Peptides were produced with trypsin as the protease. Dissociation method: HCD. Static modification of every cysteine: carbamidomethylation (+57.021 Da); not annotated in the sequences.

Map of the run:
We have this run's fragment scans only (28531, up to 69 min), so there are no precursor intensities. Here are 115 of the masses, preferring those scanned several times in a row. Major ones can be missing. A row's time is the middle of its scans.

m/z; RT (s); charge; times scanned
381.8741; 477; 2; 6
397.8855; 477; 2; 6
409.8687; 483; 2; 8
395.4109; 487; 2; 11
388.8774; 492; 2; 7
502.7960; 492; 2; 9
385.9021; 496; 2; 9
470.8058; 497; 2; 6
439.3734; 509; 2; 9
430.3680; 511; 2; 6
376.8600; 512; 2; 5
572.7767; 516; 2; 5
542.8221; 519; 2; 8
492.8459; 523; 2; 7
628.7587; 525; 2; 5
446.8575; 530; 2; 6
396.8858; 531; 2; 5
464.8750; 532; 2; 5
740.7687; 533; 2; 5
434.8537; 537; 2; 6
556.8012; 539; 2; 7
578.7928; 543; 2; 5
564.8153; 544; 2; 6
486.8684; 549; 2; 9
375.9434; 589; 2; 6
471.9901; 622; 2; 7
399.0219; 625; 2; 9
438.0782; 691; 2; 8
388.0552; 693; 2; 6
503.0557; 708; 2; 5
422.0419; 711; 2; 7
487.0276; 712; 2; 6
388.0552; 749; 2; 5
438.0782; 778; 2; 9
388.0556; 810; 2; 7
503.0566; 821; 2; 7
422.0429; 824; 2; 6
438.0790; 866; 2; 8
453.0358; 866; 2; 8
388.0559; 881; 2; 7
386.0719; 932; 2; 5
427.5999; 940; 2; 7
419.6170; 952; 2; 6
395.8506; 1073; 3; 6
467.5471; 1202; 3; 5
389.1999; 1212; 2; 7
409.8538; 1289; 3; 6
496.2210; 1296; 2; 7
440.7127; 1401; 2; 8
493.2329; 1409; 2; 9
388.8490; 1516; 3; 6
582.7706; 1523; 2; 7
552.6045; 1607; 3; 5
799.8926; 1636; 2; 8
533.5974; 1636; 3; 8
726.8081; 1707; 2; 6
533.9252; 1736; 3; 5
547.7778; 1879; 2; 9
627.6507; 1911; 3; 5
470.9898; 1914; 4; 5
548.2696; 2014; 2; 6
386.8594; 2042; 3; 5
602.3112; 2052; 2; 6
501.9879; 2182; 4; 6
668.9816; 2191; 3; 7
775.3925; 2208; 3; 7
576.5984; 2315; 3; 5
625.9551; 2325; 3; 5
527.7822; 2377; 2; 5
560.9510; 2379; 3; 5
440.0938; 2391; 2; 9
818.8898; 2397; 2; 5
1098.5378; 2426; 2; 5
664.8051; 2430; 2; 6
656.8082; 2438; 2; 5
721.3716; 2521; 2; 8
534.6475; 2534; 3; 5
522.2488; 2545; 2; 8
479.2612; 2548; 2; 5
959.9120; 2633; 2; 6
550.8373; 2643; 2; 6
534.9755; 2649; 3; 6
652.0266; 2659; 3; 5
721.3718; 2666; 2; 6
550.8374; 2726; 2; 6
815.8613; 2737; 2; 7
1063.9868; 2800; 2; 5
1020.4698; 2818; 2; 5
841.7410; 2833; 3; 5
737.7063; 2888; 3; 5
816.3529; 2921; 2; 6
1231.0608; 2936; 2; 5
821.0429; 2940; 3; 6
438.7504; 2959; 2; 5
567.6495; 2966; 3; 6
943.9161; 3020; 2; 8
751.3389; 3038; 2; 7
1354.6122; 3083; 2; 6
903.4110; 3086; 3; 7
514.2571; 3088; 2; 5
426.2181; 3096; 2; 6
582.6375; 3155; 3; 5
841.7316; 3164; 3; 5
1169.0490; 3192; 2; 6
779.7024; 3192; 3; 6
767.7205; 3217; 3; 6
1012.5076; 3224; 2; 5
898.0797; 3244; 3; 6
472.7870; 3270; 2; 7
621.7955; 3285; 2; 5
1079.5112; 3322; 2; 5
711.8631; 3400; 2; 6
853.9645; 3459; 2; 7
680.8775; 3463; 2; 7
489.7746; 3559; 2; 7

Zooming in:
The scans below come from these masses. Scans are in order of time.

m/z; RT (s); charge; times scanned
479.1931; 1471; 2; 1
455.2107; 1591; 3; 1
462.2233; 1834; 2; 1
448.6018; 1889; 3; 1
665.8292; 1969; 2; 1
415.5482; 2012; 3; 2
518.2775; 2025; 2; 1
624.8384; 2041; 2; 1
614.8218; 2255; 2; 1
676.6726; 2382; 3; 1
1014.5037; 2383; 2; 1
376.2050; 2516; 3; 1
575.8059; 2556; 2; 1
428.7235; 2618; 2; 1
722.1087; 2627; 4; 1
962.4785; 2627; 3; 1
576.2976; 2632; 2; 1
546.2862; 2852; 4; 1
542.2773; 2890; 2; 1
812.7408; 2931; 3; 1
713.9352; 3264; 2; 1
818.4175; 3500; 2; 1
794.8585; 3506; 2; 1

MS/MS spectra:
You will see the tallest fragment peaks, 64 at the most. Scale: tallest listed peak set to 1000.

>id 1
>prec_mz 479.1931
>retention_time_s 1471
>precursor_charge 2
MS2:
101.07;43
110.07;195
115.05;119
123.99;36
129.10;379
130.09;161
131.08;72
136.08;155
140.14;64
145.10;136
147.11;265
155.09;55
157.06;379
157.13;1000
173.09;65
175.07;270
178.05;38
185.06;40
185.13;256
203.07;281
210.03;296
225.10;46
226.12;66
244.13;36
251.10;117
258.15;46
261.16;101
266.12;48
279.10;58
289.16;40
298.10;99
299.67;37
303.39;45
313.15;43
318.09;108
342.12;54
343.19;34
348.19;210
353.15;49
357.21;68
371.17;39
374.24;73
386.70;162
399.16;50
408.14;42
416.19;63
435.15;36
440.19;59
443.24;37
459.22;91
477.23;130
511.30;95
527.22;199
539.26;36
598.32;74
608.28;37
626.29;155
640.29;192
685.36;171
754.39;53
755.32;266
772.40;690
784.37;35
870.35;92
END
Top hit: SDDYESNK (very strong, 99%)
Peak annotations: 147.11 [y1], 261.16 [y2], 348.19 [y3], 477.23 [y4], 640.29 [y5], 755.32 [y6], 870.35 [y7], 203.07 [b2], 318.09 [b3], 129.10 [y1-H2O], 130.09 [y1-NH3], 244.13 [y2-NH3], 459.22 [y4-H2O], 185.06 [b2-H2O], 175.07 [a2], 408.14 [internal DYE], 136.08 [Y immonium]
Probable co-eluting peptide: ALSSSHQVK (2+, m/z 478.76): 185.13 [b2], 374.24 [y3], 511.30 [y4], 685.36 [y6], 772.40 [y7]

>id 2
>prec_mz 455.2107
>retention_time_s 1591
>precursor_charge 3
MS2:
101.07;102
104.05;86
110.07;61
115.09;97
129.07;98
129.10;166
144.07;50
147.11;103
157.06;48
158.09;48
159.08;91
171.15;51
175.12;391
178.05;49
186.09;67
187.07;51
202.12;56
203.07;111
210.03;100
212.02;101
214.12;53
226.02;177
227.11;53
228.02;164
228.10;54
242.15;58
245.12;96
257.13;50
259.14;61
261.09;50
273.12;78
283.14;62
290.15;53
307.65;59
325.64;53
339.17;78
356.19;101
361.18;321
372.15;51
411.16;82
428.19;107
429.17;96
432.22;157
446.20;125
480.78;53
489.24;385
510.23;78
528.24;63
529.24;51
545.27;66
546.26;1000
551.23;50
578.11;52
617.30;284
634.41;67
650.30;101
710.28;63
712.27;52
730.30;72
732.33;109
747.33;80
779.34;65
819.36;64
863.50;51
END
Top hit: SR(cit)GGSVSDAGGAADR (strong, 90%)
Peak annotations: 175.12 [y1], 290.15 [y2], 361.18 [y3], 432.22 [y4], 489.24 [y5], 546.26 [y6], 617.30 [y7], 732.33 [y8], 819.36 [y9], 245.12 [b2], 446.20 [b5], 545.27 [b6], 747.33 [b8], 158.09 [y1-NH3], 273.12 [y2-NH3], 529.24 [y6-NH3], 227.11 [b2-H2O], 228.10 [b2-NH3], 428.19 [b5-H2O], 429.17 [b5-NH3], 528.24 [b6-NH3], 307.65 [b7-H2O^2], 730.30 [b8-NH3], 101.07 [internal AG-CO], 129.07 [internal AG], 159.08 [internal DA-CO], 186.09 [internal AGG], 187.07 [internal DA], 203.07 [internal SD], 257.13 [internal AGGA]

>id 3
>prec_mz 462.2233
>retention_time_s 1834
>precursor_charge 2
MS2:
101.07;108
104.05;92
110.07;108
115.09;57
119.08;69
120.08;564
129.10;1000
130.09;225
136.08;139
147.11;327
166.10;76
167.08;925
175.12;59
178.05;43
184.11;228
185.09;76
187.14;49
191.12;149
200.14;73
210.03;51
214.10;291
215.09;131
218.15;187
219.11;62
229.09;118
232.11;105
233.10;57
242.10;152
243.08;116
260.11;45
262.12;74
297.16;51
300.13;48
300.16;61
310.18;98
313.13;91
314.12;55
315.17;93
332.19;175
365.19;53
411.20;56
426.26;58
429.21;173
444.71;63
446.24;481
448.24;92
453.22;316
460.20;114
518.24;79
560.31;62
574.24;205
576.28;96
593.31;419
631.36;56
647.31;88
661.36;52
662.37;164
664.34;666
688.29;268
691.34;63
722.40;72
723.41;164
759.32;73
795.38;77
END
Top hit: QMAFNNAK (very strong, 99%)
Peak annotations: 147.11 [y1], 218.15 [y2], 332.19 [y3], 446.24 [y4], 593.31 [y5], 297.16 [y5^2], 664.34 [y6], 795.38 [y7], 260.11 [b2], 129.10 [y1-H2O], 130.09 [y1-NH3], 200.14 [y2-H2O], 315.17 [y3-NH3], 429.21 [y4-NH3], 576.28 [y5-NH3], 647.31 [y6-NH3], 242.10 [b2-H2O], 243.08 [b2-NH3], 313.13 [b3-H2O], 314.12 [b3-NH3], 460.20 [b4-H2O], 574.24 [b5-H2O], 688.29 [b6-H2O], 759.32 [b7-H2O], 101.07 [a1], 232.11 [a2], 453.22 [p-H2O^2], 191.12 [internal AF-CO], 219.11 [internal AF], 229.09 [internal NN], 262.12 [internal FN], 104.05 [M immonium], 120.08 [F immonium]

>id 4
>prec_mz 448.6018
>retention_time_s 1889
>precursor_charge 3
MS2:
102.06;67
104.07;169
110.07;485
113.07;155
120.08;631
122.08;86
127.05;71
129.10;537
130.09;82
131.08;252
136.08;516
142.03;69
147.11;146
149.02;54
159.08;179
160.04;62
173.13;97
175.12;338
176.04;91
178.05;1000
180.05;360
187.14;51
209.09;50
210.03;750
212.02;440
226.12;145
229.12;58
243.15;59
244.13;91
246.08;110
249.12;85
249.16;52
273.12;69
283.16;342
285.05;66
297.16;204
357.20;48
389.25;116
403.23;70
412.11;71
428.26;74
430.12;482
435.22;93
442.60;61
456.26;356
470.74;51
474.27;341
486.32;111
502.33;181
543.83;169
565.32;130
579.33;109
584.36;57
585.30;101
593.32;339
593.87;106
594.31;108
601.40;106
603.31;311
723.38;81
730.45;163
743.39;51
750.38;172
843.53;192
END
Top hit: GTVDKLEVINKK (very strong, 99%)
Peak annotations: 147.11 [y1], 389.25 [y3], 502.33 [y4], 601.40 [y5], 730.45 [y6], 843.53 [y7], 486.32 [y8^2], 543.83 [y9^2], 159.08 [b2], 743.39 [b7], 129.10 [y1-H2O], 130.09 [y1-NH3], 584.36 [y10-H2O^2], 131.08 [a2], 442.60 [p-H2O^3], 102.06 [E immonium]

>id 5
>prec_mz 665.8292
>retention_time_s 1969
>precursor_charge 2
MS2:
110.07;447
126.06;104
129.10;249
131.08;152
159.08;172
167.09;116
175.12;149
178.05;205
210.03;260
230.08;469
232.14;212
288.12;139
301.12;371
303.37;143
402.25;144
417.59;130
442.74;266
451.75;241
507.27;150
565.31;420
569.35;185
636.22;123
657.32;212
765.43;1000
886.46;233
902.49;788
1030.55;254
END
Top hit: NDAQHTVYGIGR (very strong, 99%)
Peak annotations: 175.12 [y1], 232.14 [y2], 402.25 [y4], 565.31 [y5], 765.43 [y7], 902.49 [y8], 451.75 [y8^2], 1030.55 [y9], 230.08 [b2], 301.12 [b3], 442.74 [y8-H2O^2], 657.32 [p-NH3^2], 110.07 [H immonium]

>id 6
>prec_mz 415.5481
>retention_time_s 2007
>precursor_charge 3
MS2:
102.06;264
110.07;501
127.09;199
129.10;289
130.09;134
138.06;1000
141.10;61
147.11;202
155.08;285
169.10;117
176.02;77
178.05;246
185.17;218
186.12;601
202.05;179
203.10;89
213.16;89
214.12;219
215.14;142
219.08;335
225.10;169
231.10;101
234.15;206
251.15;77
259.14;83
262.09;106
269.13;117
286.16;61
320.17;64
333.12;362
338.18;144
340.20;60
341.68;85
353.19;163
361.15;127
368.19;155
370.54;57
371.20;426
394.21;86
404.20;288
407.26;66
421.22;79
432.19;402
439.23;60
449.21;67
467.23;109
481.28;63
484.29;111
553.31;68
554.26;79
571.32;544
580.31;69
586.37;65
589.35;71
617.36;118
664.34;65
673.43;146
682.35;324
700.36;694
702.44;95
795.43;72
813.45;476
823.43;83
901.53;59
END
Top hit: AM(ox)NVIESLHSK (very strong, 99%)
Peak annotations: 147.11 [y1], 234.15 [y2], 371.20 [y3], 484.29 [y4], 571.32 [y5], 286.16 [y5^2], 700.36 [y6], 813.45 [y7], 219.08 [b2], 333.12 [b3], 432.19 [b4], 129.10 [y1-H2O], 130.09 [y1-NH3], 353.19 [y3-H2O], 553.31 [y5-H2O], 682.35 [y6-H2O], 341.68 [y6-H2O^2], 795.43 [y7-H2O], 155.08 [b2-CH4SO], 269.13 [b3-CH4SO], 368.19 [b4-CH4SO], 481.28 [b5-CH4SO], 404.20 [a4], 394.21 [p-CH4SO^3], 185.17 [internal VI-CO], 186.12 [internal NV-CO], 213.16 [internal VI], 214.12 [internal NV], 225.10 [internal HS], 251.15 [internal LH], 262.09 [internal M(ox)N], 320.17 [internal SLH-H2O], 338.18 [internal SLH], 361.15 [internal M(ox)NV], 467.23 [internal ESLH], 102.06 [E immonium], 110.07 [H immonium]

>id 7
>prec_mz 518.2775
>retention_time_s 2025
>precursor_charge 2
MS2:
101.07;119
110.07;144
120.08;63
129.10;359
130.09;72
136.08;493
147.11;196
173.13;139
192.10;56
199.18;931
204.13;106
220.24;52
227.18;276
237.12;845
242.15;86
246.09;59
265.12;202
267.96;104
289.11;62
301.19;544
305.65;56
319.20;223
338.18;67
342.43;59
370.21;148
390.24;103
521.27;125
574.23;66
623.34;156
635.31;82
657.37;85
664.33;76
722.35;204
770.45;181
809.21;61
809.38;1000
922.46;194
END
Top hit: LLSSNMATAK (very strong, 99%)
Peak annotations: 147.11 [y1], 319.20 [y3], 390.24 [y4], 521.27 [y5], 722.35 [y7], 809.38 [y8], 922.46 [y9], 227.18 [b2], 129.10 [y1-H2O], 130.09 [y1-NH3], 301.19 [y3-H2O], 199.18 [a2], 246.09 [internal NM], 289.11 [internal SSN]

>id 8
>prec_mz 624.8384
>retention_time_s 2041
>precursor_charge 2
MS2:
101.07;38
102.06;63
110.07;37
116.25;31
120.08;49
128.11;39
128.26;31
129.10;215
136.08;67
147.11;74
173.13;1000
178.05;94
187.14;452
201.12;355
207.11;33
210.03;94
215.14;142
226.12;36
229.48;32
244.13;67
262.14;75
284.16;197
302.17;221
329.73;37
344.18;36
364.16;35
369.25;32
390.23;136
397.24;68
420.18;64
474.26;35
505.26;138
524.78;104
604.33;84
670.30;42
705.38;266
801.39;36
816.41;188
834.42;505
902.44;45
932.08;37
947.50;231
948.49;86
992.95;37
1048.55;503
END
Top hit: SITIETVDKDK (very strong, 99%)
Peak annotations: 147.11 [y1], 262.14 [y2], 390.23 [y3], 505.26 [y4], 604.33 [y5], 705.38 [y6], 834.42 [y7], 947.50 [y8], 474.26 [y8^2], 1048.55 [y9], 524.78 [y9^2], 201.12 [b2], 302.17 [b3], 129.10 [y1-H2O], 244.13 [y2-H2O], 816.41 [y7-H2O], 284.16 [b3-H2O], 397.24 [b4-H2O], 173.13 [a2], 187.14 [internal IT-CO], 215.14 [internal IT], 344.18 [internal TIE], 102.06 [E immonium]

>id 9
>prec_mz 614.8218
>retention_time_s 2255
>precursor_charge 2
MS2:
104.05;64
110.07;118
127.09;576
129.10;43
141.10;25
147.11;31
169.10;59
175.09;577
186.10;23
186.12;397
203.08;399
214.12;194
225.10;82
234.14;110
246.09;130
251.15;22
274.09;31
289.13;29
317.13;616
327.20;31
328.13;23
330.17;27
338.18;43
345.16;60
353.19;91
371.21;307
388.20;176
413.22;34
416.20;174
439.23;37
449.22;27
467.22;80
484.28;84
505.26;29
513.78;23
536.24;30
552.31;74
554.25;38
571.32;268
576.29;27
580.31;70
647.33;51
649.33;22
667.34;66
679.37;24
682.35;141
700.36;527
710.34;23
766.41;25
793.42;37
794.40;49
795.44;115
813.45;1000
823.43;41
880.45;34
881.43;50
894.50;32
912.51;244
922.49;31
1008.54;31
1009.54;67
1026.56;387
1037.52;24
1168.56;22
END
Against scan 6, this peptide measures about 15.99 Da lighter. Recurring here: that scan's y1, y2, y3, y5, y6 and y7. Shifted by that mass: that scan's b2 to 203.08, b3 to 317.13, b4 to 416.20.
Top hit: AMNVIESLHSK (very strong, 99%)
Peak annotations: 147.11 [y1], 234.14 [y2], 371.21 [y3], 571.32 [y5], 700.36 [y6], 813.45 [y7], 912.51 [y8], 1026.56 [y9], 513.78 [y9^2], 203.08 [b2], 317.13 [b3], 416.20 [b4], 129.10 [y1-H2O], 353.19 [y3-H2O], 682.35 [y6-H2O], 795.44 [y7-H2O], 894.50 [y8-H2O], 1009.54 [y9-NH3], 175.09 [a2], 289.13 [a3], 388.20 [a4], 186.12 [internal NV-CO], 214.12 [internal NV], 225.10 [internal HS], 246.09 [internal MN], 251.15 [internal LH], 327.20 [internal NVI], 330.17 [internal IES], 338.18 [internal SLH], 345.16 [internal MNV], 467.22 [internal ESLH], 104.05 [M immonium], 110.07 [H immonium]

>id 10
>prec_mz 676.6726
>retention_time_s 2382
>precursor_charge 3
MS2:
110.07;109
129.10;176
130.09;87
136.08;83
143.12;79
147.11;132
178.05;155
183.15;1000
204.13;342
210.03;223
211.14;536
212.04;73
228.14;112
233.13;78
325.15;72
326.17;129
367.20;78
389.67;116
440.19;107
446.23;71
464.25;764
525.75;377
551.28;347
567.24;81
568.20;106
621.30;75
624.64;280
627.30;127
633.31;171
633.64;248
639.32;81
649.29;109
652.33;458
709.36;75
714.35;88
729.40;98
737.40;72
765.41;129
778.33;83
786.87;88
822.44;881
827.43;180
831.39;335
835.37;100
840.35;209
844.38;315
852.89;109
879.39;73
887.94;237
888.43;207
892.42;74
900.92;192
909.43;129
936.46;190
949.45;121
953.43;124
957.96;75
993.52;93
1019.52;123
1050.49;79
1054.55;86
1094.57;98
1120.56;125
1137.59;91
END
Top hit: LPIDEGHETGR(cit)GLTSPYGK (strong, 90%)
Peak annotations: 147.11 [y1], 204.13 [y2], 367.20 [y3], 464.25 [y4], 551.28 [y5], 652.33 [y6], 765.41 [y7], 822.44 [y8], 1137.59 [y11], 852.89 [y16^2], 909.43 [y17^2], 957.96 [y18^2], 211.14 [b2], 129.10 [y1-H2O], 130.09 [y1-NH3], 1019.52 [y10-NH3], 1120.56 [y11-NH3], 786.87 [y15-NH3^2], 844.38 [y16-NH3^2], 900.92 [y17-NH3^2], 949.45 [y18-NH3^2], 183.15 [a2], 326.17 [internal PID], 110.07 [H immonium], 136.08 [Y immonium]

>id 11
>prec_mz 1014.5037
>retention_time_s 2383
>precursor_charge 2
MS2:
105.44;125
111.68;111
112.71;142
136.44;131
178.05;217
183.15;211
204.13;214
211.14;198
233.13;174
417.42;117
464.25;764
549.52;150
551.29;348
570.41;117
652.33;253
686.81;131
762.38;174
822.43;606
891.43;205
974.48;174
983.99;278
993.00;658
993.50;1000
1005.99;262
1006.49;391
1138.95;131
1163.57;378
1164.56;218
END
Top hit: LPIDEGHETGRGLTSPYGK at M+1 (strong, 90%)
Peak annotations: 204.13 [y2], 464.25 [y4], 551.29 [y5], 652.33 [y6], 822.43 [y8], 211.14 [b2], 762.38 [b7], 891.43 [b8], 183.15 [a2]

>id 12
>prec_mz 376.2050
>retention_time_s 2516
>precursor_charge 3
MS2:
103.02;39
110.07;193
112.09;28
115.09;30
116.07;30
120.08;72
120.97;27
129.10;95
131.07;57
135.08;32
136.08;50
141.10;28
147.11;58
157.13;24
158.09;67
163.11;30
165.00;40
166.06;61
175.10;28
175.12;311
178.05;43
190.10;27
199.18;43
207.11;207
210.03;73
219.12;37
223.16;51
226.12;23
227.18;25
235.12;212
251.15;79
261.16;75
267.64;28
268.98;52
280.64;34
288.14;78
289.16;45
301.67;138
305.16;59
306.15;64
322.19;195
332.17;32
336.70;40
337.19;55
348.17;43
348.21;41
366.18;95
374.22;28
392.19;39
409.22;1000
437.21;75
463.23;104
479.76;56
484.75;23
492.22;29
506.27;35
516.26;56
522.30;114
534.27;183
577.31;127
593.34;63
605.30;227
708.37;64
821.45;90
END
Top hit: APHLDALSFR (very strong, 99%)
Peak annotations: 175.12 [y1], 322.19 [y2], 409.22 [y3], 522.30 [y4], 593.34 [y5], 708.37 [y6], 821.45 [y7], 479.76 [y8^2], 306.15 [b3], 534.27 [b5], 267.64 [b5^2], 605.30 [b6], 158.09 [y1-NH3], 305.16 [y2-NH3], 392.19 [y3-NH3], 288.14 [b3-H2O], 516.26 [b5-H2O], 141.10 [a2], 506.27 [a5], 577.31 [a6], 223.16 [internal HL-CO], 235.12 [internal PH], 251.15 [internal HL], 348.21 [internal PHL], 366.18 [internal HLD], 437.21 [internal HLDA], 463.23 [internal PHLD], 110.07 [H immonium], 112.09 [R-NH3 immonium], 120.08 [F immonium]

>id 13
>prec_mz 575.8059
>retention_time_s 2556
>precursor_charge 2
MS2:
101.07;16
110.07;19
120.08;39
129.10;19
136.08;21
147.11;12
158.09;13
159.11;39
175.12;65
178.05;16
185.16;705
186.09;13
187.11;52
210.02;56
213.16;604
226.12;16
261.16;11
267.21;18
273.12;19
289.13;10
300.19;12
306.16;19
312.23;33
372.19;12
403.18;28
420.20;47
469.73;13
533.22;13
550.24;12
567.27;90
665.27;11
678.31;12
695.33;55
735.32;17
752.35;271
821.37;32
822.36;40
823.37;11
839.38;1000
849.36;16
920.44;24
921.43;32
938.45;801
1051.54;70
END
Top hit: VLVSGQFNMR (very strong, 99%)
Peak annotations: 175.12 [y1], 306.16 [y2], 420.20 [y3], 567.27 [y4], 695.33 [y5], 752.35 [y6], 839.38 [y7], 938.45 [y8], 469.73 [y8^2], 1051.54 [y9], 213.16 [b2], 312.23 [b3], 158.09 [y1-NH3], 289.13 [y2-NH3], 403.18 [y3-NH3], 550.24 [y4-NH3], 735.32 [y6-NH3], 821.37 [y7-H2O], 822.36 [y7-NH3], 920.44 [y8-H2O], 921.43 [y8-NH3], 185.16 [a2], 159.11 [internal VS-CO], 186.09 [internal GQ], 187.11 [internal VS], 273.12 [internal SGQ], 300.19 [internal LVS], 372.19 [internal VSGQ], 101.07 [Q immonium], 120.08 [F immonium]

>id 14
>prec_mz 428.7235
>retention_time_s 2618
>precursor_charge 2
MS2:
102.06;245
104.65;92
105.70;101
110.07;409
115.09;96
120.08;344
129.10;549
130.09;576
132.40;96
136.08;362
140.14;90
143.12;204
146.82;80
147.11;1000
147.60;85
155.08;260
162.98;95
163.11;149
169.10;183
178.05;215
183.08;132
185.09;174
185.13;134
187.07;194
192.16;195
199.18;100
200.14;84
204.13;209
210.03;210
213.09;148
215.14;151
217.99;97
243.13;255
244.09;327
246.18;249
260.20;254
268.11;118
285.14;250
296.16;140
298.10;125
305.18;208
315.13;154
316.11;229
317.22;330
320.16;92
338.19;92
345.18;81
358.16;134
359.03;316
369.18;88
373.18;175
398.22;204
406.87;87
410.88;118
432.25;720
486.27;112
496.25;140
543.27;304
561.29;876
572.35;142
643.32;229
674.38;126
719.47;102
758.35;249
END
Top hit: (pyro)-QALEDAVK (very strong, 99%)
Peak annotations: 147.11 [y1], 246.18 [y2], 317.22 [y3], 432.25 [y4], 561.29 [y5], 674.38 [y6], 183.08 [b2], 296.16 [b3], 129.10 [y1-H2O], 130.09 [y1-NH3], 543.27 [y5-H2O], 155.08 [a2], 298.10 [internal EDA-H2O], 316.11 [internal EDA], 358.16 [internal LED], 102.06 [E immonium]

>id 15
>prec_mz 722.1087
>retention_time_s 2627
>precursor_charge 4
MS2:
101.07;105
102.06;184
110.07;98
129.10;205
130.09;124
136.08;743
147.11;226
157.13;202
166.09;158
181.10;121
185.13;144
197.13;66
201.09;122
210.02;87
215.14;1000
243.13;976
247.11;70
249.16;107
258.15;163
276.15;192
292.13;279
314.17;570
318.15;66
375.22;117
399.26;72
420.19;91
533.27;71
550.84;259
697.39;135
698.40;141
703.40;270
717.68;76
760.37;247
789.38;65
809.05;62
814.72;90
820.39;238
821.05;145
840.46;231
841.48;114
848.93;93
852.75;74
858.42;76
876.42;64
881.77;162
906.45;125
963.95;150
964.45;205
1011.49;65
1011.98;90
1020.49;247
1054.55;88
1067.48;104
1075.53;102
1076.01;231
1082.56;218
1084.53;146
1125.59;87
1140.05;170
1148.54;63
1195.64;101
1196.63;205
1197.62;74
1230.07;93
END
Top hit: LEALYQQLDDKDEEINQHSQLVEK (very strong, 99%)
Peak annotations: 147.11 [y1], 276.15 [y2], 375.22 [y3], 703.40 [y6], 840.46 [y7], 1082.56 [y9], 1195.64 [y10], 848.93 [y14^2], 906.45 [y15^2], 963.95 [y16^2], 1020.49 [y17^2], 1084.53 [y18^2], 820.39 [y20^3], 881.77 [y22^3], 243.13 [b2], 314.17 [b3], 129.10 [y1-H2O], 130.09 [y1-NH3], 258.15 [y2-H2O], 533.27 [y9-NH3^2], 1011.49 [y17-H2O^2], 1011.98 [y17-NH3^2], 1075.53 [y18-H2O^2], 1076.01 [y18-NH3^2], 215.14 [a2], 157.13 [internal AL-CO], 185.13 [internal AL], 201.09 [internal EA], 292.13 [internal YQ], 420.19 [internal YQQ], 101.07 [Q immonium], 102.06 [E immonium], 110.07 [H immonium], 136.08 [Y immonium], 964.45 [y16^2 iso1]

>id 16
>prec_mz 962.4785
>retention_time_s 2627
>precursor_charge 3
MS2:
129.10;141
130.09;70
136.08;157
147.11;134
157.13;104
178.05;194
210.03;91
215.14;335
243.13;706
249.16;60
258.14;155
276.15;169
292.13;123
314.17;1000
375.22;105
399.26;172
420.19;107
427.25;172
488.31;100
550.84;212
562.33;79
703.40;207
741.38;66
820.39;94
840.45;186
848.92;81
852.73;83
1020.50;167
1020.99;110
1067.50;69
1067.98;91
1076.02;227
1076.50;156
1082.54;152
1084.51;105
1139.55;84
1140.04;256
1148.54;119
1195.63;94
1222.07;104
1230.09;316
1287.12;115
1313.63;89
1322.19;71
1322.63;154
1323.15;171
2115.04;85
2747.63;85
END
Same neutral mass as scan 15, in a different charge state and at about the same time. Shared peaks include that scan's y3, y6, y7, y9, y10, y14^2, y17^2 and y18^2.
Top hit: LEALYQQLDDKDEEINQHSQLVEK (very strong, 99%)
Peak annotations: 147.11 [y1], 276.15 [y2], 375.22 [y3], 488.31 [y4], 703.40 [y6], 840.45 [y7], 1082.54 [y9], 1195.63 [y10], 848.92 [y14^2], 1020.50 [y17^2], 1084.51 [y18^2], 1148.54 [y19^2], 1230.09 [y20^2], 243.13 [b2], 314.17 [b3], 427.25 [b4], 129.10 [y1-H2O], 130.09 [y1-NH3], 258.14 [y2-H2O], 1076.02 [y18-NH3^2], 1139.55 [y19-H2O^2], 1140.04 [y19-NH3^2], 1313.63 [y22-NH3^2], 215.14 [a2], 399.26 [a4], 292.13 [internal YQ], 420.19 [internal YQQ], 136.08 [Y immonium]

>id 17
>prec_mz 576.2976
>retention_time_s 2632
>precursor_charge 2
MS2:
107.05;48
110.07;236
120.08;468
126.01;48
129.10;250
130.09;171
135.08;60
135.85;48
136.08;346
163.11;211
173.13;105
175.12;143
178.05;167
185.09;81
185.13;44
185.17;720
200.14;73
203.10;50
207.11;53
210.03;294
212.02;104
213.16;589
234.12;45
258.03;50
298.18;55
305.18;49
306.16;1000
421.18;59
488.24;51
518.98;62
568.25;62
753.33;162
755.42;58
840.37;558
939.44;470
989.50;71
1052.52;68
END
Relative to scan 13, the neutral mass is about 0.98 Da heavier. Recurring here: scan 13's b2, y1 and y2. Moved by the same mass: scan 13's y3 to 421.18, y4 to 568.25, y6 to 753.33, y7 to 840.37, y8 to 939.44.
Top hit: VLVSGQFN(deam)MR (very strong, 99%)
Peak annotations: 175.12 [y1], 306.16 [y2], 421.18 [y3], 568.25 [y4], 753.33 [y6], 840.37 [y7], 939.44 [y8], 1052.52 [y9], 213.16 [b2], 185.17 [a2], 120.08 [F immonium]

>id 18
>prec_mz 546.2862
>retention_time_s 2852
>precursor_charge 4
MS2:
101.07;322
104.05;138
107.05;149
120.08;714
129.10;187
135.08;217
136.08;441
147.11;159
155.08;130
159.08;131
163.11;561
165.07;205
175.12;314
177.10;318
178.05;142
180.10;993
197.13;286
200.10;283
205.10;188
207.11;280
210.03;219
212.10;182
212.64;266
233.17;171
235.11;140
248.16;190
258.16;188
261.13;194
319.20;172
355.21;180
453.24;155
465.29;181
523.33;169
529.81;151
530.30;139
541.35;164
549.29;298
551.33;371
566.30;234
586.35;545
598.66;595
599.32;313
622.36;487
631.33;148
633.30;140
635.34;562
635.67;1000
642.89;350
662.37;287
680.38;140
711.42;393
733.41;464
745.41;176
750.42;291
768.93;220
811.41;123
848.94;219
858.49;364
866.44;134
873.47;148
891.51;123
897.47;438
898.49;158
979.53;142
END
Top hit: LM(ox)QPCDHIIEIQFPLRR (very strong, 99%)
Peak annotations: 175.12 [y1], 541.35 [y4], 465.29 [y7^2], 529.81 [y8^2], 586.35 [y9^2], 642.89 [y10^2], 711.42 [y11^2], 768.93 [y12^2], 848.94 [y13^2], 566.30 [y13^3], 897.47 [y14^2], 598.66 [y14^3], 261.13 [b2], 197.13 [b2-CH4SO], 101.07 [Q immonium], 104.05 [M immonium], 120.08 [F immonium]

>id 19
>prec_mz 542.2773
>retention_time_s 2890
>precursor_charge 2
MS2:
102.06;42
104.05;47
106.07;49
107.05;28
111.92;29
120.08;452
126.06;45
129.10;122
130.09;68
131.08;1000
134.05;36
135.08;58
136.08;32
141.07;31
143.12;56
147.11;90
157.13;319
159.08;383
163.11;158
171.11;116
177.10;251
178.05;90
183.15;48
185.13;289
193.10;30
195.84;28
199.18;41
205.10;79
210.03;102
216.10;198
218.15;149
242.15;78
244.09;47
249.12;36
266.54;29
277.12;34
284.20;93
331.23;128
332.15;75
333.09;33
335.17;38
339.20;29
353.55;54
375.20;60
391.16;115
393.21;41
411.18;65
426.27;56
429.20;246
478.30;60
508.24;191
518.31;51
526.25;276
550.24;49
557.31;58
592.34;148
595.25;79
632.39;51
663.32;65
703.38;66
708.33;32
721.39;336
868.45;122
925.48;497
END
Top hit: SAGFENFLAK (very strong, 99%)
Peak annotations: 147.11 [y1], 218.15 [y2], 331.23 [y3], 478.30 [y4], 592.34 [y5], 721.39 [y6], 868.45 [y7], 925.48 [y8], 159.08 [b2], 216.10 [b3], 129.10 [y1-H2O], 130.09 [y1-NH3], 703.38 [y6-H2O], 141.07 [b2-H2O], 131.08 [a2], 157.13 [internal LA-CO], 177.10 [internal GF-CO], 185.13 [internal LA], 205.10 [internal GF], 244.09 [internal EN], 249.12 [internal FE-CO], 277.12 [internal FE], 375.20 [internal NFL], 391.16 [internal FEN], 102.06 [E immonium], 120.08 [F immonium]

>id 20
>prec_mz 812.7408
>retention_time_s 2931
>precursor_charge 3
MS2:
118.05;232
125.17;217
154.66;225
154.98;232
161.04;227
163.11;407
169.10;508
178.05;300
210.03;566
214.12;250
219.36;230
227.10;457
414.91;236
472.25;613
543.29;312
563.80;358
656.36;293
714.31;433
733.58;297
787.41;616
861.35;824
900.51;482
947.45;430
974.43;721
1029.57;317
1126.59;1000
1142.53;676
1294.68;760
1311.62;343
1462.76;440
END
Top hit: RGGGEEGAM(ox)LPAPAPEIMLAPEAR (strong, 90%)
Peak annotations: 472.25 [y4], 543.29 [y5], 656.36 [y6], 787.41 [y7], 1126.59 [y10], 563.80 [y10^2], 1294.68 [y12], 1462.76 [y14], 714.31 [b8], 861.35 [b9], 974.43 [b10], 1142.53 [b12], 169.10 [internal PA], 227.10 [internal PE]

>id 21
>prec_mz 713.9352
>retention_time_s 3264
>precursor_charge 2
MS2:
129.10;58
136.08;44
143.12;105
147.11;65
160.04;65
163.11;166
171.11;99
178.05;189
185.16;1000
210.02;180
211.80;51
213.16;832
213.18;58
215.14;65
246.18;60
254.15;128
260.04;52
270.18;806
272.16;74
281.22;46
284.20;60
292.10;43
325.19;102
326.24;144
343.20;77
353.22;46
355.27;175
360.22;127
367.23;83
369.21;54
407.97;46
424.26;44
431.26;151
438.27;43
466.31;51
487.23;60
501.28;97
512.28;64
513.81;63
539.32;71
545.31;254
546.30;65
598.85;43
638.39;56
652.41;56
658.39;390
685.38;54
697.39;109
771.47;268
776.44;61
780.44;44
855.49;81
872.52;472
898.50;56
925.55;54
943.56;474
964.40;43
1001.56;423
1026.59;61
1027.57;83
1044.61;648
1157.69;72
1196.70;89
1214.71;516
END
Top hit: VLGLTATLLNANVK (very strong, 99%)
Peak annotations: 147.11 [y1], 246.18 [y2], 360.22 [y3], 431.26 [y4], 545.31 [y5], 658.39 [y6], 771.47 [y7], 872.52 [y8], 943.56 [y9], 1044.61 [y10], 1157.69 [y11], 1214.71 [y12], 213.16 [b2], 270.18 [b3], 129.10 [y1-H2O], 343.20 [y3-NH3], 855.49 [y8-NH3], 925.55 [y9-H2O], 1026.59 [y10-H2O], 1027.57 [y10-NH3], 513.81 [y10-H2O^2], 1196.70 [y12-H2O], 598.85 [y12-H2O^2], 466.31 [b5-H2O], 638.39 [b7-H2O], 185.16 [a2], 143.12 [internal LG-CO], 171.11 [internal LG], 215.14 [internal LT], 254.15 [internal GLT-H2O], 272.16 [internal GLT], 284.20 [internal LGL]

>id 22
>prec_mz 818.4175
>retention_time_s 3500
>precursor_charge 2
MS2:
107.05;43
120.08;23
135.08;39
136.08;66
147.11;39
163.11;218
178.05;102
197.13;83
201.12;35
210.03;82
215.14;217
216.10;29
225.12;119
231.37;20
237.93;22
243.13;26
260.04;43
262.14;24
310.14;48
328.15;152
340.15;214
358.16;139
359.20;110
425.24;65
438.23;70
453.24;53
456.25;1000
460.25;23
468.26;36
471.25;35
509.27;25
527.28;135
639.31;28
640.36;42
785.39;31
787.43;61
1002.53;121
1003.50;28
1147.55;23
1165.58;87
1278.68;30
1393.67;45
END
Top hit: EIDLYSQFLAPPDK (very strong, 99%)
Peak annotations: 147.11 [y1], 262.14 [y2], 359.20 [y3], 456.25 [y4], 527.28 [y5], 640.36 [y6], 787.43 [y7], 1002.53 [y9], 1165.58 [y10], 1278.68 [y11], 243.13 [b2], 358.16 [b3], 471.25 [b4], 438.23 [y4-H2O], 509.27 [y5-H2O], 225.12 [b2-H2O], 340.15 [b3-H2O], 453.24 [b4-H2O], 215.14 [a2], 216.10 [internal SQ], 310.14 [internal PPD], 460.25 [internal QFLA], 120.08 [F immonium], 136.08 [Y immonium]

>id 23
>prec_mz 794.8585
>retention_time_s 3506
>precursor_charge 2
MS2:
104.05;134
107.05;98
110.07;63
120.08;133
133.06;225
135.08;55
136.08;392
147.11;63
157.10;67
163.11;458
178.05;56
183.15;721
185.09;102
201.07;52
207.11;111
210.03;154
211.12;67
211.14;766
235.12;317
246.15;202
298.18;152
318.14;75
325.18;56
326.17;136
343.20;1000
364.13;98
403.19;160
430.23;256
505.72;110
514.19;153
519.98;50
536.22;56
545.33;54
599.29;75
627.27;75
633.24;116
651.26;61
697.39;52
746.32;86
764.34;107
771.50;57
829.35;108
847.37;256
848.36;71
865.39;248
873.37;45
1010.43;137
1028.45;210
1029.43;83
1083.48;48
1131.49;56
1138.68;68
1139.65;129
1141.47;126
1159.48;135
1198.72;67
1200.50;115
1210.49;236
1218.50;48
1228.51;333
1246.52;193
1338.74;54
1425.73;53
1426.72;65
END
Top hit: HPWDDITYMSPLN (very strong, 99%)
Peak annotations: 133.06 [y1], 246.15 [y2], 343.20 [y3], 430.23 [y4], 235.12 [b2], 536.22 [b4], 651.26 [b5], 764.34 [b6], 865.39 [b7], 1028.45 [b8], 1159.48 [b9], 1246.52 [b10], 325.18 [y3-H2O], 326.17 [y3-NH3], 403.19 [b3-H2O], 633.24 [b5-H2O], 746.32 [b6-H2O], 847.37 [b7-H2O], 1010.43 [b8-H2O], 505.72 [b8-H2O^2], 1141.47 [b9-H2O], 1228.51 [b10-H2O], 1131.49 [a9], 157.10 [internal SP-CO], 183.15 [internal PL-CO], 185.09 [internal SP], 211.14 [internal PL], 298.18 [internal SPL], 514.19 [internal PWDD], 104.05 [M immonium], 110.07 [H immonium], 136.08 [Y immonium]

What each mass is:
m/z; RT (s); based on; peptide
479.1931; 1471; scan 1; SDDYESNK
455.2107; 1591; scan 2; SR(cit)GGSVSDAGGAADR
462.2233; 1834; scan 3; QMAFNNAK
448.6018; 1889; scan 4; GTVDKLEVINKK
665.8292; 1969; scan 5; NDAQHTVYGIGR
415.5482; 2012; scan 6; AM(ox)NVIESLHSK
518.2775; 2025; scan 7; LLSSNMATAK
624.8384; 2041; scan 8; SITIETVDKDK
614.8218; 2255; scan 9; AMNVIESLHSK
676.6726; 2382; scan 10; LPIDEGHETGR(cit)GLTSPYGK
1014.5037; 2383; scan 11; LPIDEGHETGRGLTSPYGK at M+1
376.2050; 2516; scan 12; APHLDALSFR
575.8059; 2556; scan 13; VLVSGQFNMR
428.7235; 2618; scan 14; (pyro)-QALEDAVK
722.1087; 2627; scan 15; LEALYQQLDDKDEEINQHSQLVEK
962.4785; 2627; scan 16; LEALYQQLDDKDEEINQHSQLVEK
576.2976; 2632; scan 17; VLVSGQFN(deam)MR
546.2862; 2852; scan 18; LM(ox)QPCDHIIEIQFPLRR
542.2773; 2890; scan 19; SAGFENFLAK
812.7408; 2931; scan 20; RGGGEEGAM(ox)LPAPAPEIMLAPEAR
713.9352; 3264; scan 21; VLGLTATLLNANVK
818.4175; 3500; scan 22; EIDLYSQFLAPPDK
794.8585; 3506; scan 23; HPWDDITYMSPLN